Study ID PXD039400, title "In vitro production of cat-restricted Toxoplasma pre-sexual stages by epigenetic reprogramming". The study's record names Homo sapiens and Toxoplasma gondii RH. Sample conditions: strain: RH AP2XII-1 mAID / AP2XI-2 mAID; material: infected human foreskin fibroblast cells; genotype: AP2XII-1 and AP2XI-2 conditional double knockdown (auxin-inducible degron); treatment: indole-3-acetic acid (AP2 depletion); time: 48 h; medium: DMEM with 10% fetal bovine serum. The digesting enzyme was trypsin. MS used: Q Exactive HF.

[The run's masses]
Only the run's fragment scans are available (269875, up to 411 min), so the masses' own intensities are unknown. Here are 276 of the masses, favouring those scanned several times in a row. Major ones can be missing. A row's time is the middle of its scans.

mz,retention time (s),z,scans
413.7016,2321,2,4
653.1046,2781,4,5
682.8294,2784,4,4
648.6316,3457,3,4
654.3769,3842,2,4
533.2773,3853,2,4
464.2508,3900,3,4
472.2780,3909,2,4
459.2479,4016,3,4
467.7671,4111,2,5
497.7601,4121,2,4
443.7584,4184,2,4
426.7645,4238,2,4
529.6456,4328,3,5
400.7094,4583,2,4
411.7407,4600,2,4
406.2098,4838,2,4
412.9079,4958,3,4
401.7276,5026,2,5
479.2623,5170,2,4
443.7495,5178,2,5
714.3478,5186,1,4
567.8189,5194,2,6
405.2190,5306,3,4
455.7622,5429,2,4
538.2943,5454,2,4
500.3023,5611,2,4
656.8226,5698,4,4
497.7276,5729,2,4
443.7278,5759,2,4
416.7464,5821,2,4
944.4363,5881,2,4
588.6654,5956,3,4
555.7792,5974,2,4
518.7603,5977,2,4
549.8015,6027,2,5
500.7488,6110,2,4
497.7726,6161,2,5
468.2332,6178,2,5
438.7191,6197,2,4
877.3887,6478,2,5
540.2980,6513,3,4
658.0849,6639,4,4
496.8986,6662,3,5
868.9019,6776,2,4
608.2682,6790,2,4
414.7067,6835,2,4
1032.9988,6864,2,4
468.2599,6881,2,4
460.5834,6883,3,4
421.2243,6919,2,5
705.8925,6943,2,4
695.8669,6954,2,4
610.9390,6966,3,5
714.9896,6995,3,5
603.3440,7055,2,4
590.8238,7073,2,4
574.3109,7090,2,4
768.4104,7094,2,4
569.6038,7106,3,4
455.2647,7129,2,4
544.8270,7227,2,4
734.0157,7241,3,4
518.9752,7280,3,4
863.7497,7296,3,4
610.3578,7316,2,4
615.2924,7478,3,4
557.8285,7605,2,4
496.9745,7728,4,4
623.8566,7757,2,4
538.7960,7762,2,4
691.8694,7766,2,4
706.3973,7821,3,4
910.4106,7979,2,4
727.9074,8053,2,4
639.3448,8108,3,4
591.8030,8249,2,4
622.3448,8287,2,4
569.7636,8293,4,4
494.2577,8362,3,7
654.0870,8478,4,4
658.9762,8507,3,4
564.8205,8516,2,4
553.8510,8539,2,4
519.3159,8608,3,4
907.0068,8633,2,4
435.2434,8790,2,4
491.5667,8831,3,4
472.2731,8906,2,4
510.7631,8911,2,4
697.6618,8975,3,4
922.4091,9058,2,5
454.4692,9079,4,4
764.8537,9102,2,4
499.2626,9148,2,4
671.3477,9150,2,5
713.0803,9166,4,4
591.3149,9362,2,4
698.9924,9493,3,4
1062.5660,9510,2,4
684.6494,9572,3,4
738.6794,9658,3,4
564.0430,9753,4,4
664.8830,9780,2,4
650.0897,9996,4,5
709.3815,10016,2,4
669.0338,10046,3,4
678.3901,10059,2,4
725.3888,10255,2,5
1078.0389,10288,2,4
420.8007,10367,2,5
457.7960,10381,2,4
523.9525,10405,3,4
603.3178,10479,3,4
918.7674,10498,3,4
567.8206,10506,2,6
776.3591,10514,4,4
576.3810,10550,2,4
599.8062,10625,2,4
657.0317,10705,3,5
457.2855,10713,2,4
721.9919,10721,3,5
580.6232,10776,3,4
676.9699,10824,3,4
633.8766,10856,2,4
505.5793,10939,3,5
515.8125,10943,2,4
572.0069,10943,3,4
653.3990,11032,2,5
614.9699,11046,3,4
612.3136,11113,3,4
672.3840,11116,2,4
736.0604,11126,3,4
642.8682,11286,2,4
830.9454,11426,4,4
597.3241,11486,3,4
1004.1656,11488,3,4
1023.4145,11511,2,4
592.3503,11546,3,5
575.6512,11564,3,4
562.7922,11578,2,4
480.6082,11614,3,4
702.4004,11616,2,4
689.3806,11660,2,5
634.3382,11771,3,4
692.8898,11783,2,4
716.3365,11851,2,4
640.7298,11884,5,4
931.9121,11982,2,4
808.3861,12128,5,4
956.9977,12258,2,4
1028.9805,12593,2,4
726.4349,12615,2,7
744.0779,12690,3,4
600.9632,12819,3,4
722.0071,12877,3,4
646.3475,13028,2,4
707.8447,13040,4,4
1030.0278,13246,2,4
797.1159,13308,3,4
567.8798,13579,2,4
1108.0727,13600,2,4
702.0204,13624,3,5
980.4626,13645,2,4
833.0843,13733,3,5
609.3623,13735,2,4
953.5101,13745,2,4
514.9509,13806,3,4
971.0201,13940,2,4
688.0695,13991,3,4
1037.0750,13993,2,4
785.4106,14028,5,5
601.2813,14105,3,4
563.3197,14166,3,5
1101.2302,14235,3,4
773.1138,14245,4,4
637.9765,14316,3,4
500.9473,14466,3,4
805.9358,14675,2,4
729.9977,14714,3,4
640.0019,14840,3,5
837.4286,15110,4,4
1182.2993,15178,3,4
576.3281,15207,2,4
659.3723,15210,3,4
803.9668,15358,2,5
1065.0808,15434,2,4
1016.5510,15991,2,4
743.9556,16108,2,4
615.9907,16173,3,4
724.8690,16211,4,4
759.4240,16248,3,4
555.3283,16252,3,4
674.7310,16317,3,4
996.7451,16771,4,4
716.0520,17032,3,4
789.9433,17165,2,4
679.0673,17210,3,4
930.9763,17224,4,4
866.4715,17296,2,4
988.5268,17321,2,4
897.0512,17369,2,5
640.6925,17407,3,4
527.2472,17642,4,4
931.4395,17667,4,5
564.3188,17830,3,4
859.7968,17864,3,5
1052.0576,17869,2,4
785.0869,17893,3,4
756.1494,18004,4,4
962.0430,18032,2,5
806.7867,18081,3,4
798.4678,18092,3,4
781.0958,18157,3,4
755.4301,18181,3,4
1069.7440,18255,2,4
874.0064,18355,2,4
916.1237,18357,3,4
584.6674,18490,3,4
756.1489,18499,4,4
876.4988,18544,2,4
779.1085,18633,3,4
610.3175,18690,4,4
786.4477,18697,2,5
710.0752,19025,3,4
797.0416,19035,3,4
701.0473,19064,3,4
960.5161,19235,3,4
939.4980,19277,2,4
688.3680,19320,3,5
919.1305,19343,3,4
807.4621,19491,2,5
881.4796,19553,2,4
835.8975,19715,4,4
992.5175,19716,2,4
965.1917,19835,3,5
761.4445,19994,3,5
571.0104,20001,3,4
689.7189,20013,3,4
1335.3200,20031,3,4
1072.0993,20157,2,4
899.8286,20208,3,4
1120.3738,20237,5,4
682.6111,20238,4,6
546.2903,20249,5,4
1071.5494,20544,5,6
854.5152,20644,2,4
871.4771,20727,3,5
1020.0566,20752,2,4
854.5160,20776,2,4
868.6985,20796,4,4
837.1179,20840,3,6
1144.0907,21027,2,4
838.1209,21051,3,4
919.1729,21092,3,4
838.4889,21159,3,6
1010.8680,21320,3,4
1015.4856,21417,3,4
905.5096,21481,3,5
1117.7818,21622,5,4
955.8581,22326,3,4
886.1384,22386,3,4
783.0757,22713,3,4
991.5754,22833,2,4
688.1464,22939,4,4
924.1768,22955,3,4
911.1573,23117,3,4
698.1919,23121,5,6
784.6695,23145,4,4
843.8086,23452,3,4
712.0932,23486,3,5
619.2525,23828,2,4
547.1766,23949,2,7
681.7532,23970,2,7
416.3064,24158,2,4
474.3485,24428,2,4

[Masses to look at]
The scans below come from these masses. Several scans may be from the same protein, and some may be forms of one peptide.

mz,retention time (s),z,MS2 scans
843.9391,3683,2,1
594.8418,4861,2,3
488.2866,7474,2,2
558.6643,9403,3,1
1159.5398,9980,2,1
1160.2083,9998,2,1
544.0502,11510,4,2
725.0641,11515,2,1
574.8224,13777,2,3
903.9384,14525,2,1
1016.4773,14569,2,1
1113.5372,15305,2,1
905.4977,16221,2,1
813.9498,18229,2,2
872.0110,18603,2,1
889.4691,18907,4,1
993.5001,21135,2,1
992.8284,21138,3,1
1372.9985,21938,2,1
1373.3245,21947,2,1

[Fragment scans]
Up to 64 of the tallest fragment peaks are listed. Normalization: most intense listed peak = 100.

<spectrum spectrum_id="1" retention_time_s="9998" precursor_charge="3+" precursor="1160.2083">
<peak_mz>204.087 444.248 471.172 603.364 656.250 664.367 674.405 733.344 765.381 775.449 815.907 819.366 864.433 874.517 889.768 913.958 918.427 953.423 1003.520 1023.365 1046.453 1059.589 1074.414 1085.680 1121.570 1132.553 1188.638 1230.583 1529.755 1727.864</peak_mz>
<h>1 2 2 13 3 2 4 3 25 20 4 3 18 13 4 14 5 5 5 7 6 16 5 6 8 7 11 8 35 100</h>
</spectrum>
Ions assigned: 603.364 [y5]; 674.405 [y6]; 775.449 [y7]; 874.517 [y8]; 1059.589 [y10]; 1188.638 [y11]; 1529.755 [y14]; 765.381 [y14^2]; 815.907 [y15^2]; 1727.864 [y16]; 864.433 [y16^2]; 913.958 [y17^2]; 471.172 [int(PDEE)]; 656.250 [int(PDEEGQ)]
Ranked matches: {"SADETNEAEASTEASGVVPTPDEEGQVTAPAFLR selected as M+3": 0.70, "SADETN(deam)EAEASTEASGVVPTPDEEGQVTAPAFLR selected as M+2": 0.15}
Deamidation and a 13C precursor both add about 1 Da.
Source protein: WD domain, G-beta repeat-containing protein (TGRH88_040310, A0A7J6K0P7, Toxoplasma gondii)

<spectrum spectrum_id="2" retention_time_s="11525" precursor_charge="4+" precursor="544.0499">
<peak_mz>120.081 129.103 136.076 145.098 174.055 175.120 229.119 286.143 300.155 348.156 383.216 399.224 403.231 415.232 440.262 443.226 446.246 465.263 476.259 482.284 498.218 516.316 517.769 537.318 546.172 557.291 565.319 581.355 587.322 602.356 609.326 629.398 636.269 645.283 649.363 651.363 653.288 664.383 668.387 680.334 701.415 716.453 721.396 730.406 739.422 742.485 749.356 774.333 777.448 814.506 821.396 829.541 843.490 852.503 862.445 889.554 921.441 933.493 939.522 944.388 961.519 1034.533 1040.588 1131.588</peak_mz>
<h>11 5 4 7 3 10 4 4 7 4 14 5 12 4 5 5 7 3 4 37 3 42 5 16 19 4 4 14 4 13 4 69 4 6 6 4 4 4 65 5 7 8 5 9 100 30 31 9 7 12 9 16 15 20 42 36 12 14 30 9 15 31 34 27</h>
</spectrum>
Ions assigned: 175.120 [y1]; 383.216 [y3]; 482.284 [y4]; 581.355 [y5]; 668.387 [y6]; 739.422 [y7]; 852.503 [y8]; 1040.588 [y10]; 921.441 [b9]; 1034.533 [b10]; 517.769 [b10^2]; 465.263 [y4-NH3]; 651.363 [y6-NH3]; 145.098 [a2]
Ranked matches: {"TADTGHPQILVTSLASVVAHR": 0.99}
Source protein: WD domain, G-beta repeat-containing protein (TGRH88_040310, A0A7J6K0P7, Toxoplasma gondii)

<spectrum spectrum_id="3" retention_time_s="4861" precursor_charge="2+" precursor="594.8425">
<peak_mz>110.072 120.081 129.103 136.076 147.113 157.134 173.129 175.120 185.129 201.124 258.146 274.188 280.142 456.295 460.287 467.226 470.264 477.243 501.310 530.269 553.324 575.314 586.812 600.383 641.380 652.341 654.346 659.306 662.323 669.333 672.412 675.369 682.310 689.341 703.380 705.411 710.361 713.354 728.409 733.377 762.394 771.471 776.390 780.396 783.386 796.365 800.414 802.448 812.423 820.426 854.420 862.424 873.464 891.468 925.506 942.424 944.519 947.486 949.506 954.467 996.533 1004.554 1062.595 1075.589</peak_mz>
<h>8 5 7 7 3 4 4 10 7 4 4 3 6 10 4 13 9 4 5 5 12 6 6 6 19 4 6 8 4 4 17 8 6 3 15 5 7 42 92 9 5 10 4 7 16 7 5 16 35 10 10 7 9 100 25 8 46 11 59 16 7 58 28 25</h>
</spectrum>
Ions assigned: 175.120 [y1]; 456.295 [y4]; 641.380 [y6]; 728.409 [y7]; 891.468 [y8]; 1004.554 [y9]; 1075.589 [y10]; 185.129 [b2]; 873.464 [y8-H2O]; 812.423 [b8-H2O]; 925.506 [b9-H2O]; 157.134 [a2]; 136.076 [immonium Y]
Ranked matches: {"IALYSGQPLAR": 0.99}
Source protein: WD domain, G-beta repeat-containing protein (TGRH88_040310, A0A7J6K0P7, Toxoplasma gondii)

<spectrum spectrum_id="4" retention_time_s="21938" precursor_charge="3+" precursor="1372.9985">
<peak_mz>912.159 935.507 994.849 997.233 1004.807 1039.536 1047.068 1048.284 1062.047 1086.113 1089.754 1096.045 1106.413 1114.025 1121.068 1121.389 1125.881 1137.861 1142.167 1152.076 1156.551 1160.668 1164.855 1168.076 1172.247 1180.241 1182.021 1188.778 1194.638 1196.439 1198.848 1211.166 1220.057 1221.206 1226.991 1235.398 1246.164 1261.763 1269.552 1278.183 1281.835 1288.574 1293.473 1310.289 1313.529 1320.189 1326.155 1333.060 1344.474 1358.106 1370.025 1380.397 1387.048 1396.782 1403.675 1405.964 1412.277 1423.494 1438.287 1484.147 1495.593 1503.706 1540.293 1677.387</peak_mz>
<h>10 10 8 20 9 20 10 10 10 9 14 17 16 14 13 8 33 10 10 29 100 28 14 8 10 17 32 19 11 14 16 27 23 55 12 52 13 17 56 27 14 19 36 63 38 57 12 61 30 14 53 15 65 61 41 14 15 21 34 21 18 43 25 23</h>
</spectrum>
Ions assigned: 1156.551 [y12]
Ranked matches: {"SPFAAPQQLVDEEVEEGLAAFAAC(cam)DLSLPSASSPSSATHK selected as M+2": 0.45}
Source protein: WD domain, G-beta repeat-containing protein (TGRH88_040310, A0A7J6K0P7, Toxoplasma gondii), if the peptide is right

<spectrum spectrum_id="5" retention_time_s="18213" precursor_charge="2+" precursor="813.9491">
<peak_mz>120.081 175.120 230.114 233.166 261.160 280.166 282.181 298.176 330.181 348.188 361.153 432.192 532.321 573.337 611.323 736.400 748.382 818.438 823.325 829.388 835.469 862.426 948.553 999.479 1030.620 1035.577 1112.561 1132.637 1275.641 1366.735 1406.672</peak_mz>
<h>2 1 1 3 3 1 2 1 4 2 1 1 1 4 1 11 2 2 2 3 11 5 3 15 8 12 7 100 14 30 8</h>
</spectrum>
Ions assigned: 175.120 [y1]; 573.337 [y5]; 736.400 [y6]; 835.469 [y7]; 948.553 [y8]; 1035.577 [y9]; 1132.637 [y10]; 1366.735 [y12]; 261.160 [b2]; 348.188 [b3]; 818.438 [y7-NH3]; 330.181 [b3-H2O]; 233.166 [a2]; 280.166 [int(PSL-H2O)]; 298.176 [int(PSL)]; 120.081 [immonium F]
Ranked matches: {"LFSFPSLVYVGELR": 0.99}
Source protein: WD domain, G-beta repeat-containing protein (TGRH88_040310, A0A7J6K0P7, Toxoplasma gondii)

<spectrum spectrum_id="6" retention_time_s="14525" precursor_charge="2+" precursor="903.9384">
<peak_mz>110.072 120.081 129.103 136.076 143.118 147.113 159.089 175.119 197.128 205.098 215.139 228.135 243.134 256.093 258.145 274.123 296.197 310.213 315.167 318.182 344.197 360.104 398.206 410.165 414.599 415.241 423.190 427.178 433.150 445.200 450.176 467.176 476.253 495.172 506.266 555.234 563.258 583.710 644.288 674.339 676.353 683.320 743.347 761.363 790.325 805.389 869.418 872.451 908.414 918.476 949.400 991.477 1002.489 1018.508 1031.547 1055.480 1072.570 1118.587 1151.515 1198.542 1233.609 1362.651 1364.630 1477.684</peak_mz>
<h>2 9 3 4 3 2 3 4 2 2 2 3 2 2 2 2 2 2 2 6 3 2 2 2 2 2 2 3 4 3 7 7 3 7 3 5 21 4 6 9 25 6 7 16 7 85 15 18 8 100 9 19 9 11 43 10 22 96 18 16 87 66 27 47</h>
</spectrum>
Ions assigned: no ion series assigned
Ranked matches: not identified

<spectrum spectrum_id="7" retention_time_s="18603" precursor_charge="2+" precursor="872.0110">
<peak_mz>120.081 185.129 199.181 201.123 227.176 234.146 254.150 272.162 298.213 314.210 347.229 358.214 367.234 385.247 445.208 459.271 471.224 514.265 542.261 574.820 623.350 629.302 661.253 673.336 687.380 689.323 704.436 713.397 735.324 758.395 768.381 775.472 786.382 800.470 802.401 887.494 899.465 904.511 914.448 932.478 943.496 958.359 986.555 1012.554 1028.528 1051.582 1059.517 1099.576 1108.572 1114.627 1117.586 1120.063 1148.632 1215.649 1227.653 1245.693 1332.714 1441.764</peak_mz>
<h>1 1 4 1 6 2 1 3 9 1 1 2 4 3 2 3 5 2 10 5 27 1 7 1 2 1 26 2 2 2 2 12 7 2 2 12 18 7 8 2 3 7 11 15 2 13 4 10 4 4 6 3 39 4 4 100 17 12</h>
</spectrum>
Ions assigned: 234.146 [y2]; 347.229 [y3]; 704.436 [y6]; 775.472 [y7]; 904.511 [y8]; 1051.582 [y9]; 1148.632 [y10]; 574.820 [y10^2]; 1245.693 [y11]; 623.350 [y11^2]; 1332.714 [y12]; 227.176 [b2]; 298.213 [b3]; 887.494 [y8-NH3]; 199.181 [a2]; 185.129 [int(IA)]; 201.123 [int(LS)]; 254.150 [int(ALS-H2O)]; 272.162 [int(ALS)]; 314.210 [int(LLS)]; 358.214 [int(PFL)]; 385.247 [int(IALS)]; 445.208 [int(PFEA)]; 471.224 [int(PPFE)]; 542.261 [int(PPFEA)]; 120.081 [immonium F]
Ranked matches: {"LIALSPPFEAPFLLSK": 0.99}
Source protein: WD domain, G-beta repeat-containing protein (TGRH88_040310, A0A7J6K0P7, Toxoplasma gondii)

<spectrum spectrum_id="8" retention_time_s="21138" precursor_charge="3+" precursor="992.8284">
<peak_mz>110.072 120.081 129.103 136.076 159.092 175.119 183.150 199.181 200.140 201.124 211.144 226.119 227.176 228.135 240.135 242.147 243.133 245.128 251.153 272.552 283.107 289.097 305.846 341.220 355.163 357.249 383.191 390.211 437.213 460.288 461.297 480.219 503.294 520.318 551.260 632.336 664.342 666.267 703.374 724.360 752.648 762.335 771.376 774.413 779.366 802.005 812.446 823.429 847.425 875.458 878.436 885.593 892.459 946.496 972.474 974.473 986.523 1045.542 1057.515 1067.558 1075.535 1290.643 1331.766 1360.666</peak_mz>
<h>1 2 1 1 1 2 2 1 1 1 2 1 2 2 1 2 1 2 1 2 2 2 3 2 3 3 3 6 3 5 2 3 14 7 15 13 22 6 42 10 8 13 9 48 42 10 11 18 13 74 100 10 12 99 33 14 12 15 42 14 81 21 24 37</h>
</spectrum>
Ions assigned: 175.119 [y1]; 390.211 [y3]; 503.294 [y4]; 632.336 [y5]; 703.374 [y6]; 774.413 [y7]; 875.458 [y8]; 946.496 [y9]; 1075.535 [y10]; 1360.666 [y13]; 227.176 [b2]; 341.220 [b3]; 1057.515 [y10-H2O]; 972.474 [y19-H2O^2]; 771.376 [b6-NH3]; 199.181 [a2]; 200.140 [int(LN-CO)]; 201.124 [int(SL)]; 228.135 [int(LN)]; 243.133 [int(LE)]; 120.081 [immonium F]; 159.092 [immonium W]
Ranked matches: {"LLNFWNLNSLSENAGDLEATAAELSQR": 0.90}
Source protein: WD domain, G-beta repeat-containing protein (TGRH88_040310, A0A7J6K0P7, Toxoplasma gondii)

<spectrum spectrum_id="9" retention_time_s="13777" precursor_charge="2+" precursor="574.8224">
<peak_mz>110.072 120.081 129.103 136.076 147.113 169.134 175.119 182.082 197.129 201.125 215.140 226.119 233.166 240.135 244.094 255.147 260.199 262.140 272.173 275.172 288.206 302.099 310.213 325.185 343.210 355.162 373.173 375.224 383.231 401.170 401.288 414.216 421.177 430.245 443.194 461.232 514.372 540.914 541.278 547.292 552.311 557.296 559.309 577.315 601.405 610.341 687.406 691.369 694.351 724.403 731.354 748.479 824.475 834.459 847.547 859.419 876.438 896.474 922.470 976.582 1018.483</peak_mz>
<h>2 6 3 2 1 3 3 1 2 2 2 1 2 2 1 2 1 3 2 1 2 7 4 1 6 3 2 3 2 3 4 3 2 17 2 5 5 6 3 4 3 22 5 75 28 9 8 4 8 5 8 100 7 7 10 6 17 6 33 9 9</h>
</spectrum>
Ions assigned: 175.119 [y1]; 288.206 [y2]; 401.288 [y3]; 514.372 [y4]; 601.405 [y5]; 748.479 [y6]; 847.547 [y7]; 976.582 [y8]; 302.099 [b3]; 401.170 [b4]; 373.173 [a4]; 120.081 [immonium F]
Ranked matches: {"GDEVFSLLLR": 0.99}
Source protein: WD domain, G-beta repeat-containing protein (TGRH88_040310, A0A7J6K0P7, Toxoplasma gondii)

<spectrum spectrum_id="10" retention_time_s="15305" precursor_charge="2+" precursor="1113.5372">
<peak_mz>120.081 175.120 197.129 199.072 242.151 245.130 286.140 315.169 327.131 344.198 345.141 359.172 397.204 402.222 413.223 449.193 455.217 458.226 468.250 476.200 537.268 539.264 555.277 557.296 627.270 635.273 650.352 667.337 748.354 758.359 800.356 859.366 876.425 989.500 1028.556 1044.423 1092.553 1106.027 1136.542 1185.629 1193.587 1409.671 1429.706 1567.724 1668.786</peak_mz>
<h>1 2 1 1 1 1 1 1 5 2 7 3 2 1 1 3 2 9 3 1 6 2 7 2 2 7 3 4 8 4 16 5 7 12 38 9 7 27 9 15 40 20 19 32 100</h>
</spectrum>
Ions assigned: 175.120 [y1]; 449.193 [y3]; 635.273 [y4]; 748.354 [y5]; 876.425 [y6]; 989.500 [y7]; 1193.587 [y9]; 1409.671 [y11]; 1567.724 [y13]; 1668.786 [y14]; 345.141 [b3]; 458.226 [b4]; 557.296 [b5]; 199.072 [b2-H2O]; 327.131 [b3-H2O]; 242.151 [int(QL)]; 120.081 [immonium F]
Ranked matches: {"DTQLVTGTSEGFLQLWNC(cam)R selected as M+1": 0.99}
Source protein: WD domain, G-beta repeat-containing protein (TGRH88_040310, A0A7J6K0P7, Toxoplasma gondii)

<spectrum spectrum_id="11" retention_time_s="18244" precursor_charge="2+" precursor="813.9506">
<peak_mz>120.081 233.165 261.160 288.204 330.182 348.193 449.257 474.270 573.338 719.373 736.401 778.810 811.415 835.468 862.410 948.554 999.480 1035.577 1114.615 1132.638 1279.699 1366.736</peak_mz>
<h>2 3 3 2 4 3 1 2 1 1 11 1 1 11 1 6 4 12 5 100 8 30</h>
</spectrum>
The same precursor as scan 5. Shared peaks include that scan's b3, y5, y6, y7, y8, y9, y10 and y12.
Ions assigned: 288.204 [y2]; 474.270 [y4]; 573.338 [y5]; 736.401 [y6]; 835.468 [y7]; 948.554 [y8]; 1035.577 [y9]; 1132.638 [y10]; 1279.699 [y11]; 1366.736 [y12]; 261.160 [b2]; 348.193 [b3]; 719.373 [y6-NH3]; 1114.615 [y10-H2O]; 330.182 [b3-H2O]; 233.165 [a2]; 120.081 [immonium F]
Ranked matches: {"LFSFPSLVYVGELR": 0.99}
Source protein: WD domain, G-beta repeat-containing protein (TGRH88_040310, A0A7J6K0P7, Toxoplasma gondii)

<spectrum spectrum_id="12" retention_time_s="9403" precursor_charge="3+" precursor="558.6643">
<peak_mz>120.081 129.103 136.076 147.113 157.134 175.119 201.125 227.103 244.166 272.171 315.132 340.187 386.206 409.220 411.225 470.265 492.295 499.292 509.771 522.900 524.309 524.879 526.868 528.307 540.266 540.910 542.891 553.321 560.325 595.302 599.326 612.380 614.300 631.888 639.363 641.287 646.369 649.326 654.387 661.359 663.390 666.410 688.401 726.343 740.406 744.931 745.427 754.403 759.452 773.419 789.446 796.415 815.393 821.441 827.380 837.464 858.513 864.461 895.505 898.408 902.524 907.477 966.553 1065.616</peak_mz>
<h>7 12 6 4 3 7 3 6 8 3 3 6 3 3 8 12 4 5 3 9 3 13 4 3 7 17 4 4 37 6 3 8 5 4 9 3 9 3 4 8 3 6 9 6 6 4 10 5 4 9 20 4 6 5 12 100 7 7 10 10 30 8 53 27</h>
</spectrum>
Ions assigned: 175.119 [y1]; 492.295 [y4]; 639.363 [y5]; 740.406 [y6]; 837.464 [y7]; 631.888 [y11^2]; 744.931 [y13^2]; 340.187 [int(PEL)]; 411.225 [int(PELA)]; 524.309 [int(PELAL)]; 120.081 [immonium F]
Ranked matches: {"GKPELALKPTFFIGR": 0.99}
Source protein: WD domain, G-beta repeat-containing protein (TGRH88_040310, A0A7J6K0P7, Toxoplasma gondii)
Further peaks fit a co-eluting peptide: ALGEQIVATQLQHLR (3+, m/z 559.65): 553.321 [y4]; 666.410 [y5]; 966.553 [y8]; 1065.616 [y9]

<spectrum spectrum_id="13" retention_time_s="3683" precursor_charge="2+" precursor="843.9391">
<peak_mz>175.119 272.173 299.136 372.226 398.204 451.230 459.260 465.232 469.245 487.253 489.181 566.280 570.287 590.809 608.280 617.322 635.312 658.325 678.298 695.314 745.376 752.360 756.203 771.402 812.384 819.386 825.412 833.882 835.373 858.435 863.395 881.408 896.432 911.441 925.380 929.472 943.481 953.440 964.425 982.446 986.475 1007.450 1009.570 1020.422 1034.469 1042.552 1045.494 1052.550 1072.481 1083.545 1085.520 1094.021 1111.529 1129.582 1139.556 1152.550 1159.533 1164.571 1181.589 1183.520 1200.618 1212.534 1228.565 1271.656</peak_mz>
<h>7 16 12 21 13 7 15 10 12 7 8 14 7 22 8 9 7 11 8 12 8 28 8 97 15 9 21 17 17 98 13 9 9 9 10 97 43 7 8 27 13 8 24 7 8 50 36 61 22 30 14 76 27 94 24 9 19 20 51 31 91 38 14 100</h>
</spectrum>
Ions assigned: 372.226 [y3]; 459.260 [y4]; 771.402 [y7]; 858.435 [y8]; 929.472 [y9]; 465.232 [y9^2]; 1042.552 [y10]; 1129.582 [y11]; 1200.618 [y12]; 1271.656 [y13]; 487.253 [b6]; 570.287 [y5-NH3]; 911.441 [y9-H2O]; 299.136 [b4-H2O]; 398.204 [b5-H2O]; 469.245 [b6-H2O]
Ranked matches: {"SAASVAASLASPSQSPQK": 0.99}
Source protein: WD domain, G-beta repeat-containing protein (TGRH88_040310, A0A7J6K0P7, Toxoplasma gondii)

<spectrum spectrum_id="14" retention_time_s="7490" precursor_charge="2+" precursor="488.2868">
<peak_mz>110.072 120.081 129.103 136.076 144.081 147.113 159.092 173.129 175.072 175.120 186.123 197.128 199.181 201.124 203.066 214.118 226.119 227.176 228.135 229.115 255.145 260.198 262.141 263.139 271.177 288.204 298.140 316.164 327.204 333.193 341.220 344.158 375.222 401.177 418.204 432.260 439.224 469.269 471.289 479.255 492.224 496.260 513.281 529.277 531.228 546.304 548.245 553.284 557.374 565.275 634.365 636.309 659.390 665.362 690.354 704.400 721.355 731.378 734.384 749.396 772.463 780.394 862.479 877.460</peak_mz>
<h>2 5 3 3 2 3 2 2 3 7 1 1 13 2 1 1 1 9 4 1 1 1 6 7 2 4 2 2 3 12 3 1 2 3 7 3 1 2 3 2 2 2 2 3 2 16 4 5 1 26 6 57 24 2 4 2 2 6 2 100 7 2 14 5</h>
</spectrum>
Ions assigned: 175.120 [y1]; 418.204 [y4]; 565.275 [y5]; 636.309 [y6]; 749.396 [y7]; 862.479 [y8]; 227.176 [b2]; 344.158 [y3-NH3]; 401.177 [y4-NH3]; 548.245 [y5-NH3]; 731.378 [y7-H2O]; 199.181 [a2]; 120.081 [immonium F]
Ranked matches: {"LLLAFGGER": 0.99}
Source protein: WD domain, G-beta repeat-containing protein (TGRH88_040310, A0A7J6K0P7, Toxoplasma gondii)

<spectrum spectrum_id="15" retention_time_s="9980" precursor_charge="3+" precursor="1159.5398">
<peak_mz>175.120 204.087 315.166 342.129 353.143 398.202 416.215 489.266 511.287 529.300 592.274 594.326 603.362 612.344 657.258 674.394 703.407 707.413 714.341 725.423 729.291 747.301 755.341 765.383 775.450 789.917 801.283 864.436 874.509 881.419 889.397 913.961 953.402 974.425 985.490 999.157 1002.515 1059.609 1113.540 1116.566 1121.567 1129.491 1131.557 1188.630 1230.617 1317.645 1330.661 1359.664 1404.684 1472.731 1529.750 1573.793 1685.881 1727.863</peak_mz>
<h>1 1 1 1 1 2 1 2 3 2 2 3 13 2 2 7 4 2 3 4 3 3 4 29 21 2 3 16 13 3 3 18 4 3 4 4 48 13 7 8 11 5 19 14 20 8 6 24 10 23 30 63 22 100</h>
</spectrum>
Ions assigned: 175.120 [y1]; 603.362 [y5]; 674.394 [y6]; 775.450 [y7]; 874.509 [y8]; 1059.609 [y10]; 1188.630 [y11]; 1529.750 [y14]; 765.383 [y14^2]; 1727.863 [y16]; 864.436 [y16^2]; 913.961 [y17^2]; 801.283 [b8-NH3]; 315.166 [int(ASGV)]; 342.129 [int(PDE)]
Ranked matches: {"SADETNEAEASTEASGVVPTPDEEGQVTAPAFLR selected as M+1": 0.70, "SADETN(deam)EAEASTEASGVVPTPDEEGQVTAPAFLR": 0.20}
Deamidation and a 13C precursor both add about 1 Da.
Source protein: WD domain, G-beta repeat-containing protein (TGRH88_040310, A0A7J6K0P7, Toxoplasma gondii)

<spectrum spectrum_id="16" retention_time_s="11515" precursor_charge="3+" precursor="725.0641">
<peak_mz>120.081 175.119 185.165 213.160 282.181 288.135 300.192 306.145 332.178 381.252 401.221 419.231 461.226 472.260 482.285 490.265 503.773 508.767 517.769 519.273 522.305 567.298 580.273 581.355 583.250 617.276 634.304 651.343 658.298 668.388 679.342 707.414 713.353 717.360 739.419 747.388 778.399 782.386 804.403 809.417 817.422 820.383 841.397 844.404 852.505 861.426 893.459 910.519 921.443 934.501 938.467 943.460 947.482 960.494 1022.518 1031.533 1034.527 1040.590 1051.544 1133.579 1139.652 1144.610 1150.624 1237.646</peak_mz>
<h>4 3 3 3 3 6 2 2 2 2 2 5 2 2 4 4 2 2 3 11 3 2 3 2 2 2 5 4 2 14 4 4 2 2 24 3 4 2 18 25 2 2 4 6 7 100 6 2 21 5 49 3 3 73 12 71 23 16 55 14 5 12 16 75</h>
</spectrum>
Same neutral mass as scan 2, at another charge and at about the same time. Recurring here: that scan's b10^2, y1, y4, y5, y6, y7, y8 and y10.
Ions assigned: 175.119 [y1]; 482.285 [y4]; 581.355 [y5]; 668.388 [y6]; 739.419 [y7]; 852.505 [y8]; 1040.590 [y10]; 1139.652 [y11]; 583.250 [b6]; 921.443 [b9]; 461.226 [b9^2]; 1034.527 [b10]; 517.769 [b10^2]; 1133.579 [b11]; 567.298 [b11^2]; 508.767 [b10-H2O^2]
Ranked matches: {"TADTGHPQILVTSLASVVAHR": 0.99}
Source protein: WD domain, G-beta repeat-containing protein (TGRH88_040310, A0A7J6K0P7, Toxoplasma gondii)
Further peaks fit a co-eluting peptide: ASFLAVGGLDNMVR (2+, m/z 725.38): 306.145 [b3]; 419.231 [b4]; 490.265 [b5]; 519.273 [y4]; 747.388 [y6]; 804.403 [y7]; 861.426 [y8]; 960.494 [y9]; 1031.533 [y10]; 1144.610 [y11]

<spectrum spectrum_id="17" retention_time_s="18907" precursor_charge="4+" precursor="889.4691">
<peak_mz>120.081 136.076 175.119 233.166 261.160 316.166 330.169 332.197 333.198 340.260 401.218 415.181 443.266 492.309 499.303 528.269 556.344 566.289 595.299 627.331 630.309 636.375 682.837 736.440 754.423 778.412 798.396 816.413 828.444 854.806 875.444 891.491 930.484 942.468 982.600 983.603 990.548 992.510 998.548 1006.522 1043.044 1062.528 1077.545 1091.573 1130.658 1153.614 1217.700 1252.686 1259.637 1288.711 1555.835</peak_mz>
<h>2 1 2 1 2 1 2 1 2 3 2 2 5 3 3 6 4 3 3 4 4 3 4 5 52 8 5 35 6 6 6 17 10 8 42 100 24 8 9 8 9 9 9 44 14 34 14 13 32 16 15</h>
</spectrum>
Ions assigned: 175.119 [y1]; 499.303 [y5]; 754.423 [y8]; 891.491 [y9]; 990.548 [y10]; 1153.614 [y11]; 1252.686 [y12]; 1555.835 [y15]; 778.412 [y15^2]; 992.510 [y19^2]; 1043.044 [y20^2]; 1091.573 [y21^2]; 816.413 [b8]; 566.289 [b11^2]; 1259.637 [b12]; 630.309 [b12^2]; 798.396 [b8-H2O]; 1077.545 [b21-NH3^2]; 316.166 [int(PAF)]; 330.169 [int(TDL)]; 415.181 [int(PTSE)]; 528.269 [int(PTSEL)]; 120.081 [immonium F]; 136.076 [immonium Y]
Ranked matches: {"SKAETDLAPAFQLPTSELVTAMVYVHPSAPGVAR selected as M+1": 0.90}
Source protein: WD domain, G-beta repeat-containing protein (TGRH88_040310, A0A7J6K0P7, Toxoplasma gondii)

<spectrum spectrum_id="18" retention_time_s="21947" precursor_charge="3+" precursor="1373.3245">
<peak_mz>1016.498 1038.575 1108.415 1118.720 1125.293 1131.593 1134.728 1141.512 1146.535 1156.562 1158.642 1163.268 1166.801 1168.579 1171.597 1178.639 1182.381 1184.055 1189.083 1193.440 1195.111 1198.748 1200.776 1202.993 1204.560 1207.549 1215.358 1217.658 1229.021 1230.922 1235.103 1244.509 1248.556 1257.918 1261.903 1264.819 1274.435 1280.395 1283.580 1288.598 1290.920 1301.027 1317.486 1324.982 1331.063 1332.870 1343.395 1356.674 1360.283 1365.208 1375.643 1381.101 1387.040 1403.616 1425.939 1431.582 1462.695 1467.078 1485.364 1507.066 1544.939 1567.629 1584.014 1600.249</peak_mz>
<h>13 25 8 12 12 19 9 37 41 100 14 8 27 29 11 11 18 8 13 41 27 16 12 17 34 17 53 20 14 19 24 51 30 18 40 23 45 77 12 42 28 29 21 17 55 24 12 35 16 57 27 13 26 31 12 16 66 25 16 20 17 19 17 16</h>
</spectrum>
Ions assigned: 1156.562 [y12]; 1356.674 [y14]
Ranked matches: {"SPFAAPQQLVDEEVEEGLAAFAAC(cam)DLSLPSASSPSSATHK selected as M+3": 0.25, "SPFAAPQ(deam)QLVDEEVEEGLAAFAAC(cam)DLSLPSASSPSSATHK selected as M+2": 0.15, "SPFAAPQQ(deam)LVDEEVEEGLAAFAAC(cam)DLSLPSASSPSSATHK selected as M+2": 0.15, "KPVLNDQNWAGRSPFADGETPDIC(cam)MDNIRENEISTK": 0.05}
Source protein: WD domain, G-beta repeat-containing protein (TGRH88_040310, A0A7J6K0P7, Toxoplasma gondii), if the peptide is right

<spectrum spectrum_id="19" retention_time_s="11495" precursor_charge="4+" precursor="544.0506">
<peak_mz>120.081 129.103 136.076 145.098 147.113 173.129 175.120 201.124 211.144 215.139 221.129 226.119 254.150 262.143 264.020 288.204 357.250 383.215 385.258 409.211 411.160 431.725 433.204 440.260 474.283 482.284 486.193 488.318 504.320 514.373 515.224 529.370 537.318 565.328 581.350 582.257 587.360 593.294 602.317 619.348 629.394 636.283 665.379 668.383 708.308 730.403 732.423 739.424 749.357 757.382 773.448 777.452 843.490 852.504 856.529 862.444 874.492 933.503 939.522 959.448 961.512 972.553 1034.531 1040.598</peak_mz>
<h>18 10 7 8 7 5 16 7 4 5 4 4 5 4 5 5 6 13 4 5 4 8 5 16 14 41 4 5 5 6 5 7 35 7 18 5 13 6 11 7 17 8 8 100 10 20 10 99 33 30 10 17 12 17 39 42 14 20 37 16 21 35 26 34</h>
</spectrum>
The same precursor as scan 2. Shared peaks include scan 2's y1, y3, y4, y5, y6, y7, y8 and y10.
Ions assigned: 175.120 [y1]; 383.215 [y3]; 482.284 [y4]; 581.350 [y5]; 668.383 [y6]; 739.424 [y7]; 852.504 [y8]; 939.522 [y9]; 1040.598 [y10]; 1034.531 [b10]; 145.098 [a2]; 411.160 [int(DTGH)]
Ranked matches: {"TADTGHPQILVTSLASVVAHR": 0.99}
Source protein: WD domain, G-beta repeat-containing protein (TGRH88_040310, A0A7J6K0P7, Toxoplasma gondii)

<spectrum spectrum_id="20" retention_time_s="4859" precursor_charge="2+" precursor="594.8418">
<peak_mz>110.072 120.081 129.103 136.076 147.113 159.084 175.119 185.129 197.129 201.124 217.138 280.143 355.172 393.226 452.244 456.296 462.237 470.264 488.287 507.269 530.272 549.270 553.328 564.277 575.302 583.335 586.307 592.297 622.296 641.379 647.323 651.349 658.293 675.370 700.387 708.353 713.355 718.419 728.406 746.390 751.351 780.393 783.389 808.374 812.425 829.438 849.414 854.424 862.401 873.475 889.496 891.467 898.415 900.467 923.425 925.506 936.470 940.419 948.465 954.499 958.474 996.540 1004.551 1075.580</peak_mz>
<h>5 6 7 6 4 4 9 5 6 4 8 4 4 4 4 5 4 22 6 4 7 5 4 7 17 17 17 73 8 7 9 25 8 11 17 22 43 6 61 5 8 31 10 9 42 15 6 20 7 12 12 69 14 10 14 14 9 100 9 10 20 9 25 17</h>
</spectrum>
Same precursor as scan 3 and at about the same time. Recurring here: scan 3's b2, y1, y4, y6, y7, y8, y9 and y10.
Ions assigned: 175.119 [y1]; 456.296 [y4]; 641.379 [y6]; 728.406 [y7]; 891.467 [y8]; 1004.551 [y9]; 1075.580 [y10]; 185.129 [b2]; 873.475 [y8-H2O]; 812.425 [b8-H2O]; 925.506 [b9-H2O]; 996.540 [b10-H2O]; 136.076 [immonium Y]
Ranked matches: {"IALYSGQPLAR": 0.99}
Source protein: WD domain, G-beta repeat-containing protein (TGRH88_040310, A0A7J6K0P7, Toxoplasma gondii)

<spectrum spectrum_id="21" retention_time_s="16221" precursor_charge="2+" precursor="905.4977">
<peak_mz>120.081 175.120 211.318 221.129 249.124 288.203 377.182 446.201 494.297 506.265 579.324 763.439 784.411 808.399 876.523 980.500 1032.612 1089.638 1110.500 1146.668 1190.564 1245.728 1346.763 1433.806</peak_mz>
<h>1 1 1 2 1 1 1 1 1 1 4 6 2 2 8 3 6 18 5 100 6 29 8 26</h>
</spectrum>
Ions assigned: 175.120 [y1]; 579.324 [y5]; 763.439 [y7]; 876.523 [y8]; 1032.612 [y10]; 1089.638 [y11]; 1146.668 [y12]; 1245.728 [y13]; 1346.763 [y14]; 1433.806 [y15]; 249.124 [b2]; 377.182 [b3]; 446.201 [b4-H2O]; 221.129 [a2]; 120.081 [immonium F]
Ranked matches: {"TFQSTVGGGVLALGFLSR": 0.99}
Source protein: WD domain, G-beta repeat-containing protein (TGRH88_040310, A0A7J6K0P7, Toxoplasma gondii)

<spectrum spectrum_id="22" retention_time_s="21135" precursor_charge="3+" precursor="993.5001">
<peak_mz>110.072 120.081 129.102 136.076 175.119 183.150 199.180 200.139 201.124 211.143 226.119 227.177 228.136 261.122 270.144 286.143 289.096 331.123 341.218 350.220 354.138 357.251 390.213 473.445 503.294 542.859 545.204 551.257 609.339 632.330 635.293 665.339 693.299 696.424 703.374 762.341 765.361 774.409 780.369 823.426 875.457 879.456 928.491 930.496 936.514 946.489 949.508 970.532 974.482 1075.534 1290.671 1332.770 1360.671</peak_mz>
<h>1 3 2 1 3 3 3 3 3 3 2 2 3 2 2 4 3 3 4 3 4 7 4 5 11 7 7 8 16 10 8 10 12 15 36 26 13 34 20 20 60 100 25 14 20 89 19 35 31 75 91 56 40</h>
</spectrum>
Ions assigned: 175.119 [y1]; 390.213 [y3]; 503.294 [y4]; 632.330 [y5]; 703.374 [y6]; 774.409 [y7]; 875.457 [y8]; 946.489 [y9]; 1075.534 [y10]; 1360.671 [y13]; 227.177 [b2]; 341.218 [b3]; 928.491 [y9-H2O]; 199.180 [a2]; 200.139 [int(LN-CO)]; 201.124 [int(SL)]; 228.136 [int(LN)]; 331.123 [int(SEN)]; 120.081 [immonium F]
Ranked matches: {"LLNFWNLNSLSENAGDLEATAAELSQR selected as M+2": 0.80}
Source protein: WD domain, G-beta repeat-containing protein (TGRH88_040310, A0A7J6K0P7, Toxoplasma gondii), if the peptide is right

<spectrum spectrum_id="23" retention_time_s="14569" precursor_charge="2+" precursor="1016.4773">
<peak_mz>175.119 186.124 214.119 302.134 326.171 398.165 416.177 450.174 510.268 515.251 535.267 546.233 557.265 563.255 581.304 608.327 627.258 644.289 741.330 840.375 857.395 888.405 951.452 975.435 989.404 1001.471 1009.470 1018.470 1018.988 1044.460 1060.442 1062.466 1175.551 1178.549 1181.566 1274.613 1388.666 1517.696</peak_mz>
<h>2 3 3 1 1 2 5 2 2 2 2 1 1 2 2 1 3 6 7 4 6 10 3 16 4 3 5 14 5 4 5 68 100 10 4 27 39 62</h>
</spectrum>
Ions assigned: 175.119 [y1]; 510.268 [y4]; 581.304 [y5]; 741.330 [y6]; 888.405 [y7]; 975.435 [y8]; 1062.466 [y9]; 1175.551 [y10]; 1274.613 [y11]; 1388.666 [y12]; 1517.696 [y13]; 214.119 [b2]; 416.177 [b4]; 515.251 [b5]; 644.289 [b6]; 857.395 [b8]; 1044.460 [y9-H2O]; 398.165 [b4-H2O]; 627.258 [b6-NH3]; 840.375 [b8-NH3]; 186.124 [a2]; 302.134 [int(VSD)]
Ranked matches: {"NVSDVENVISSFC(cam)AYTAR": 0.99}
Source protein: WD domain, G-beta repeat-containing protein (TGRH88_040310, A0A7J6K0P7, Toxoplasma gondii)

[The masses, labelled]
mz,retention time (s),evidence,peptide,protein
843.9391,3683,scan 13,SAASVAASLASPSQSPQK,"WD domain, G-beta repeat-containing protein (A0A7J6K0P7)"
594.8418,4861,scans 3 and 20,IALYSGQPLAR,"WD domain, G-beta repeat-containing protein (A0A7J6K0P7)"
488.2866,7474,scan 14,LLLAFGGER,"WD domain, G-beta repeat-containing protein (A0A7J6K0P7)"
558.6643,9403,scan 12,GKPELALKPTFFIGR,"WD domain, G-beta repeat-containing protein (A0A7J6K0P7)"
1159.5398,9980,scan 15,SADETNEAEASTEASGVVPTPDEEGQVTAPAFLR selected as M+1 (uncertain),"WD domain, G-beta repeat-containing protein (A0A7J6K0P7)"
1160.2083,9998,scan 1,SADETNEAEASTEASGVVPTPDEEGQVTAPAFLR selected as M+3 (uncertain),"WD domain, G-beta repeat-containing protein (A0A7J6K0P7)"
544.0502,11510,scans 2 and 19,TADTGHPQILVTSLASVVAHR,"WD domain, G-beta repeat-containing protein (A0A7J6K0P7)"
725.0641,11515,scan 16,TADTGHPQILVTSLASVVAHR,"WD domain, G-beta repeat-containing protein (A0A7J6K0P7)"
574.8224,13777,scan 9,GDEVFSLLLR,"WD domain, G-beta repeat-containing protein (A0A7J6K0P7)"
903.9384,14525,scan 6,unknown,-
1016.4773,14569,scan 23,NVSDVENVISSFC(cam)AYTAR,"WD domain, G-beta repeat-containing protein (A0A7J6K0P7)"
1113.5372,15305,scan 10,DTQLVTGTSEGFLQLWNC(cam)R selected as M+1,"WD domain, G-beta repeat-containing protein (A0A7J6K0P7)"
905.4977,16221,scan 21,TFQSTVGGGVLALGFLSR,"WD domain, G-beta repeat-containing protein (A0A7J6K0P7)"
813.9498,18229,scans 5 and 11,LFSFPSLVYVGELR,"WD domain, G-beta repeat-containing protein (A0A7J6K0P7)"
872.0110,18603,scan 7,LIALSPPFEAPFLLSK,"WD domain, G-beta repeat-containing protein (A0A7J6K0P7)"
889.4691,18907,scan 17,SKAETDLAPAFQLPTSELVTAMVYVHPSAPGVAR selected as M+1,"WD domain, G-beta repeat-containing protein (A0A7J6K0P7)"
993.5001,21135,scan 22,LLNFWNLNSLSENAGDLEATAAELSQR selected as M+2 (uncertain),"WD domain, G-beta repeat-containing protein (A0A7J6K0P7), if the peptide is right"
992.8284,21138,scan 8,LLNFWNLNSLSENAGDLEATAAELSQR,"WD domain, G-beta repeat-containing protein (A0A7J6K0P7)"
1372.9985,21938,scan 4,SPFAAPQQLVDEEVEEGLAAFAAC(cam)DLSLPSASSPSSATHK selected as M+2 (only a guess),"WD domain, G-beta repeat-containing protein (A0A7J6K0P7), if the peptide is right"
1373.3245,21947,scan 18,SPFAAPQQLVDEEVEEGLAAFAAC(cam)DLSLPSASSPSSATHK selected as M+3 (only a guess),"WD domain, G-beta repeat-containing protein (A0A7J6K0P7), if the peptide is right"

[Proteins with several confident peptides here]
- Scans 1, 2, 3, 5, 7, 8, 9, 10, 11, 12, 13, 14, 15, 16, 17, 19, 20, 21 and 23: 14 peptides of WD domain, G-beta repeat-containing protein (TGRH88_040310, A0A7J6K0P7, Toxoplasma gondii). These scans cover residues 65-98, 232-247, 316-324, 394-420, 429-462, 505-522, 568-582, 845-865, 891-904, 944-980, 1053-1062, 1095-1105 and 1251-1268 of its 1396 residues. Scans 4, 18 and 22 may belong here too.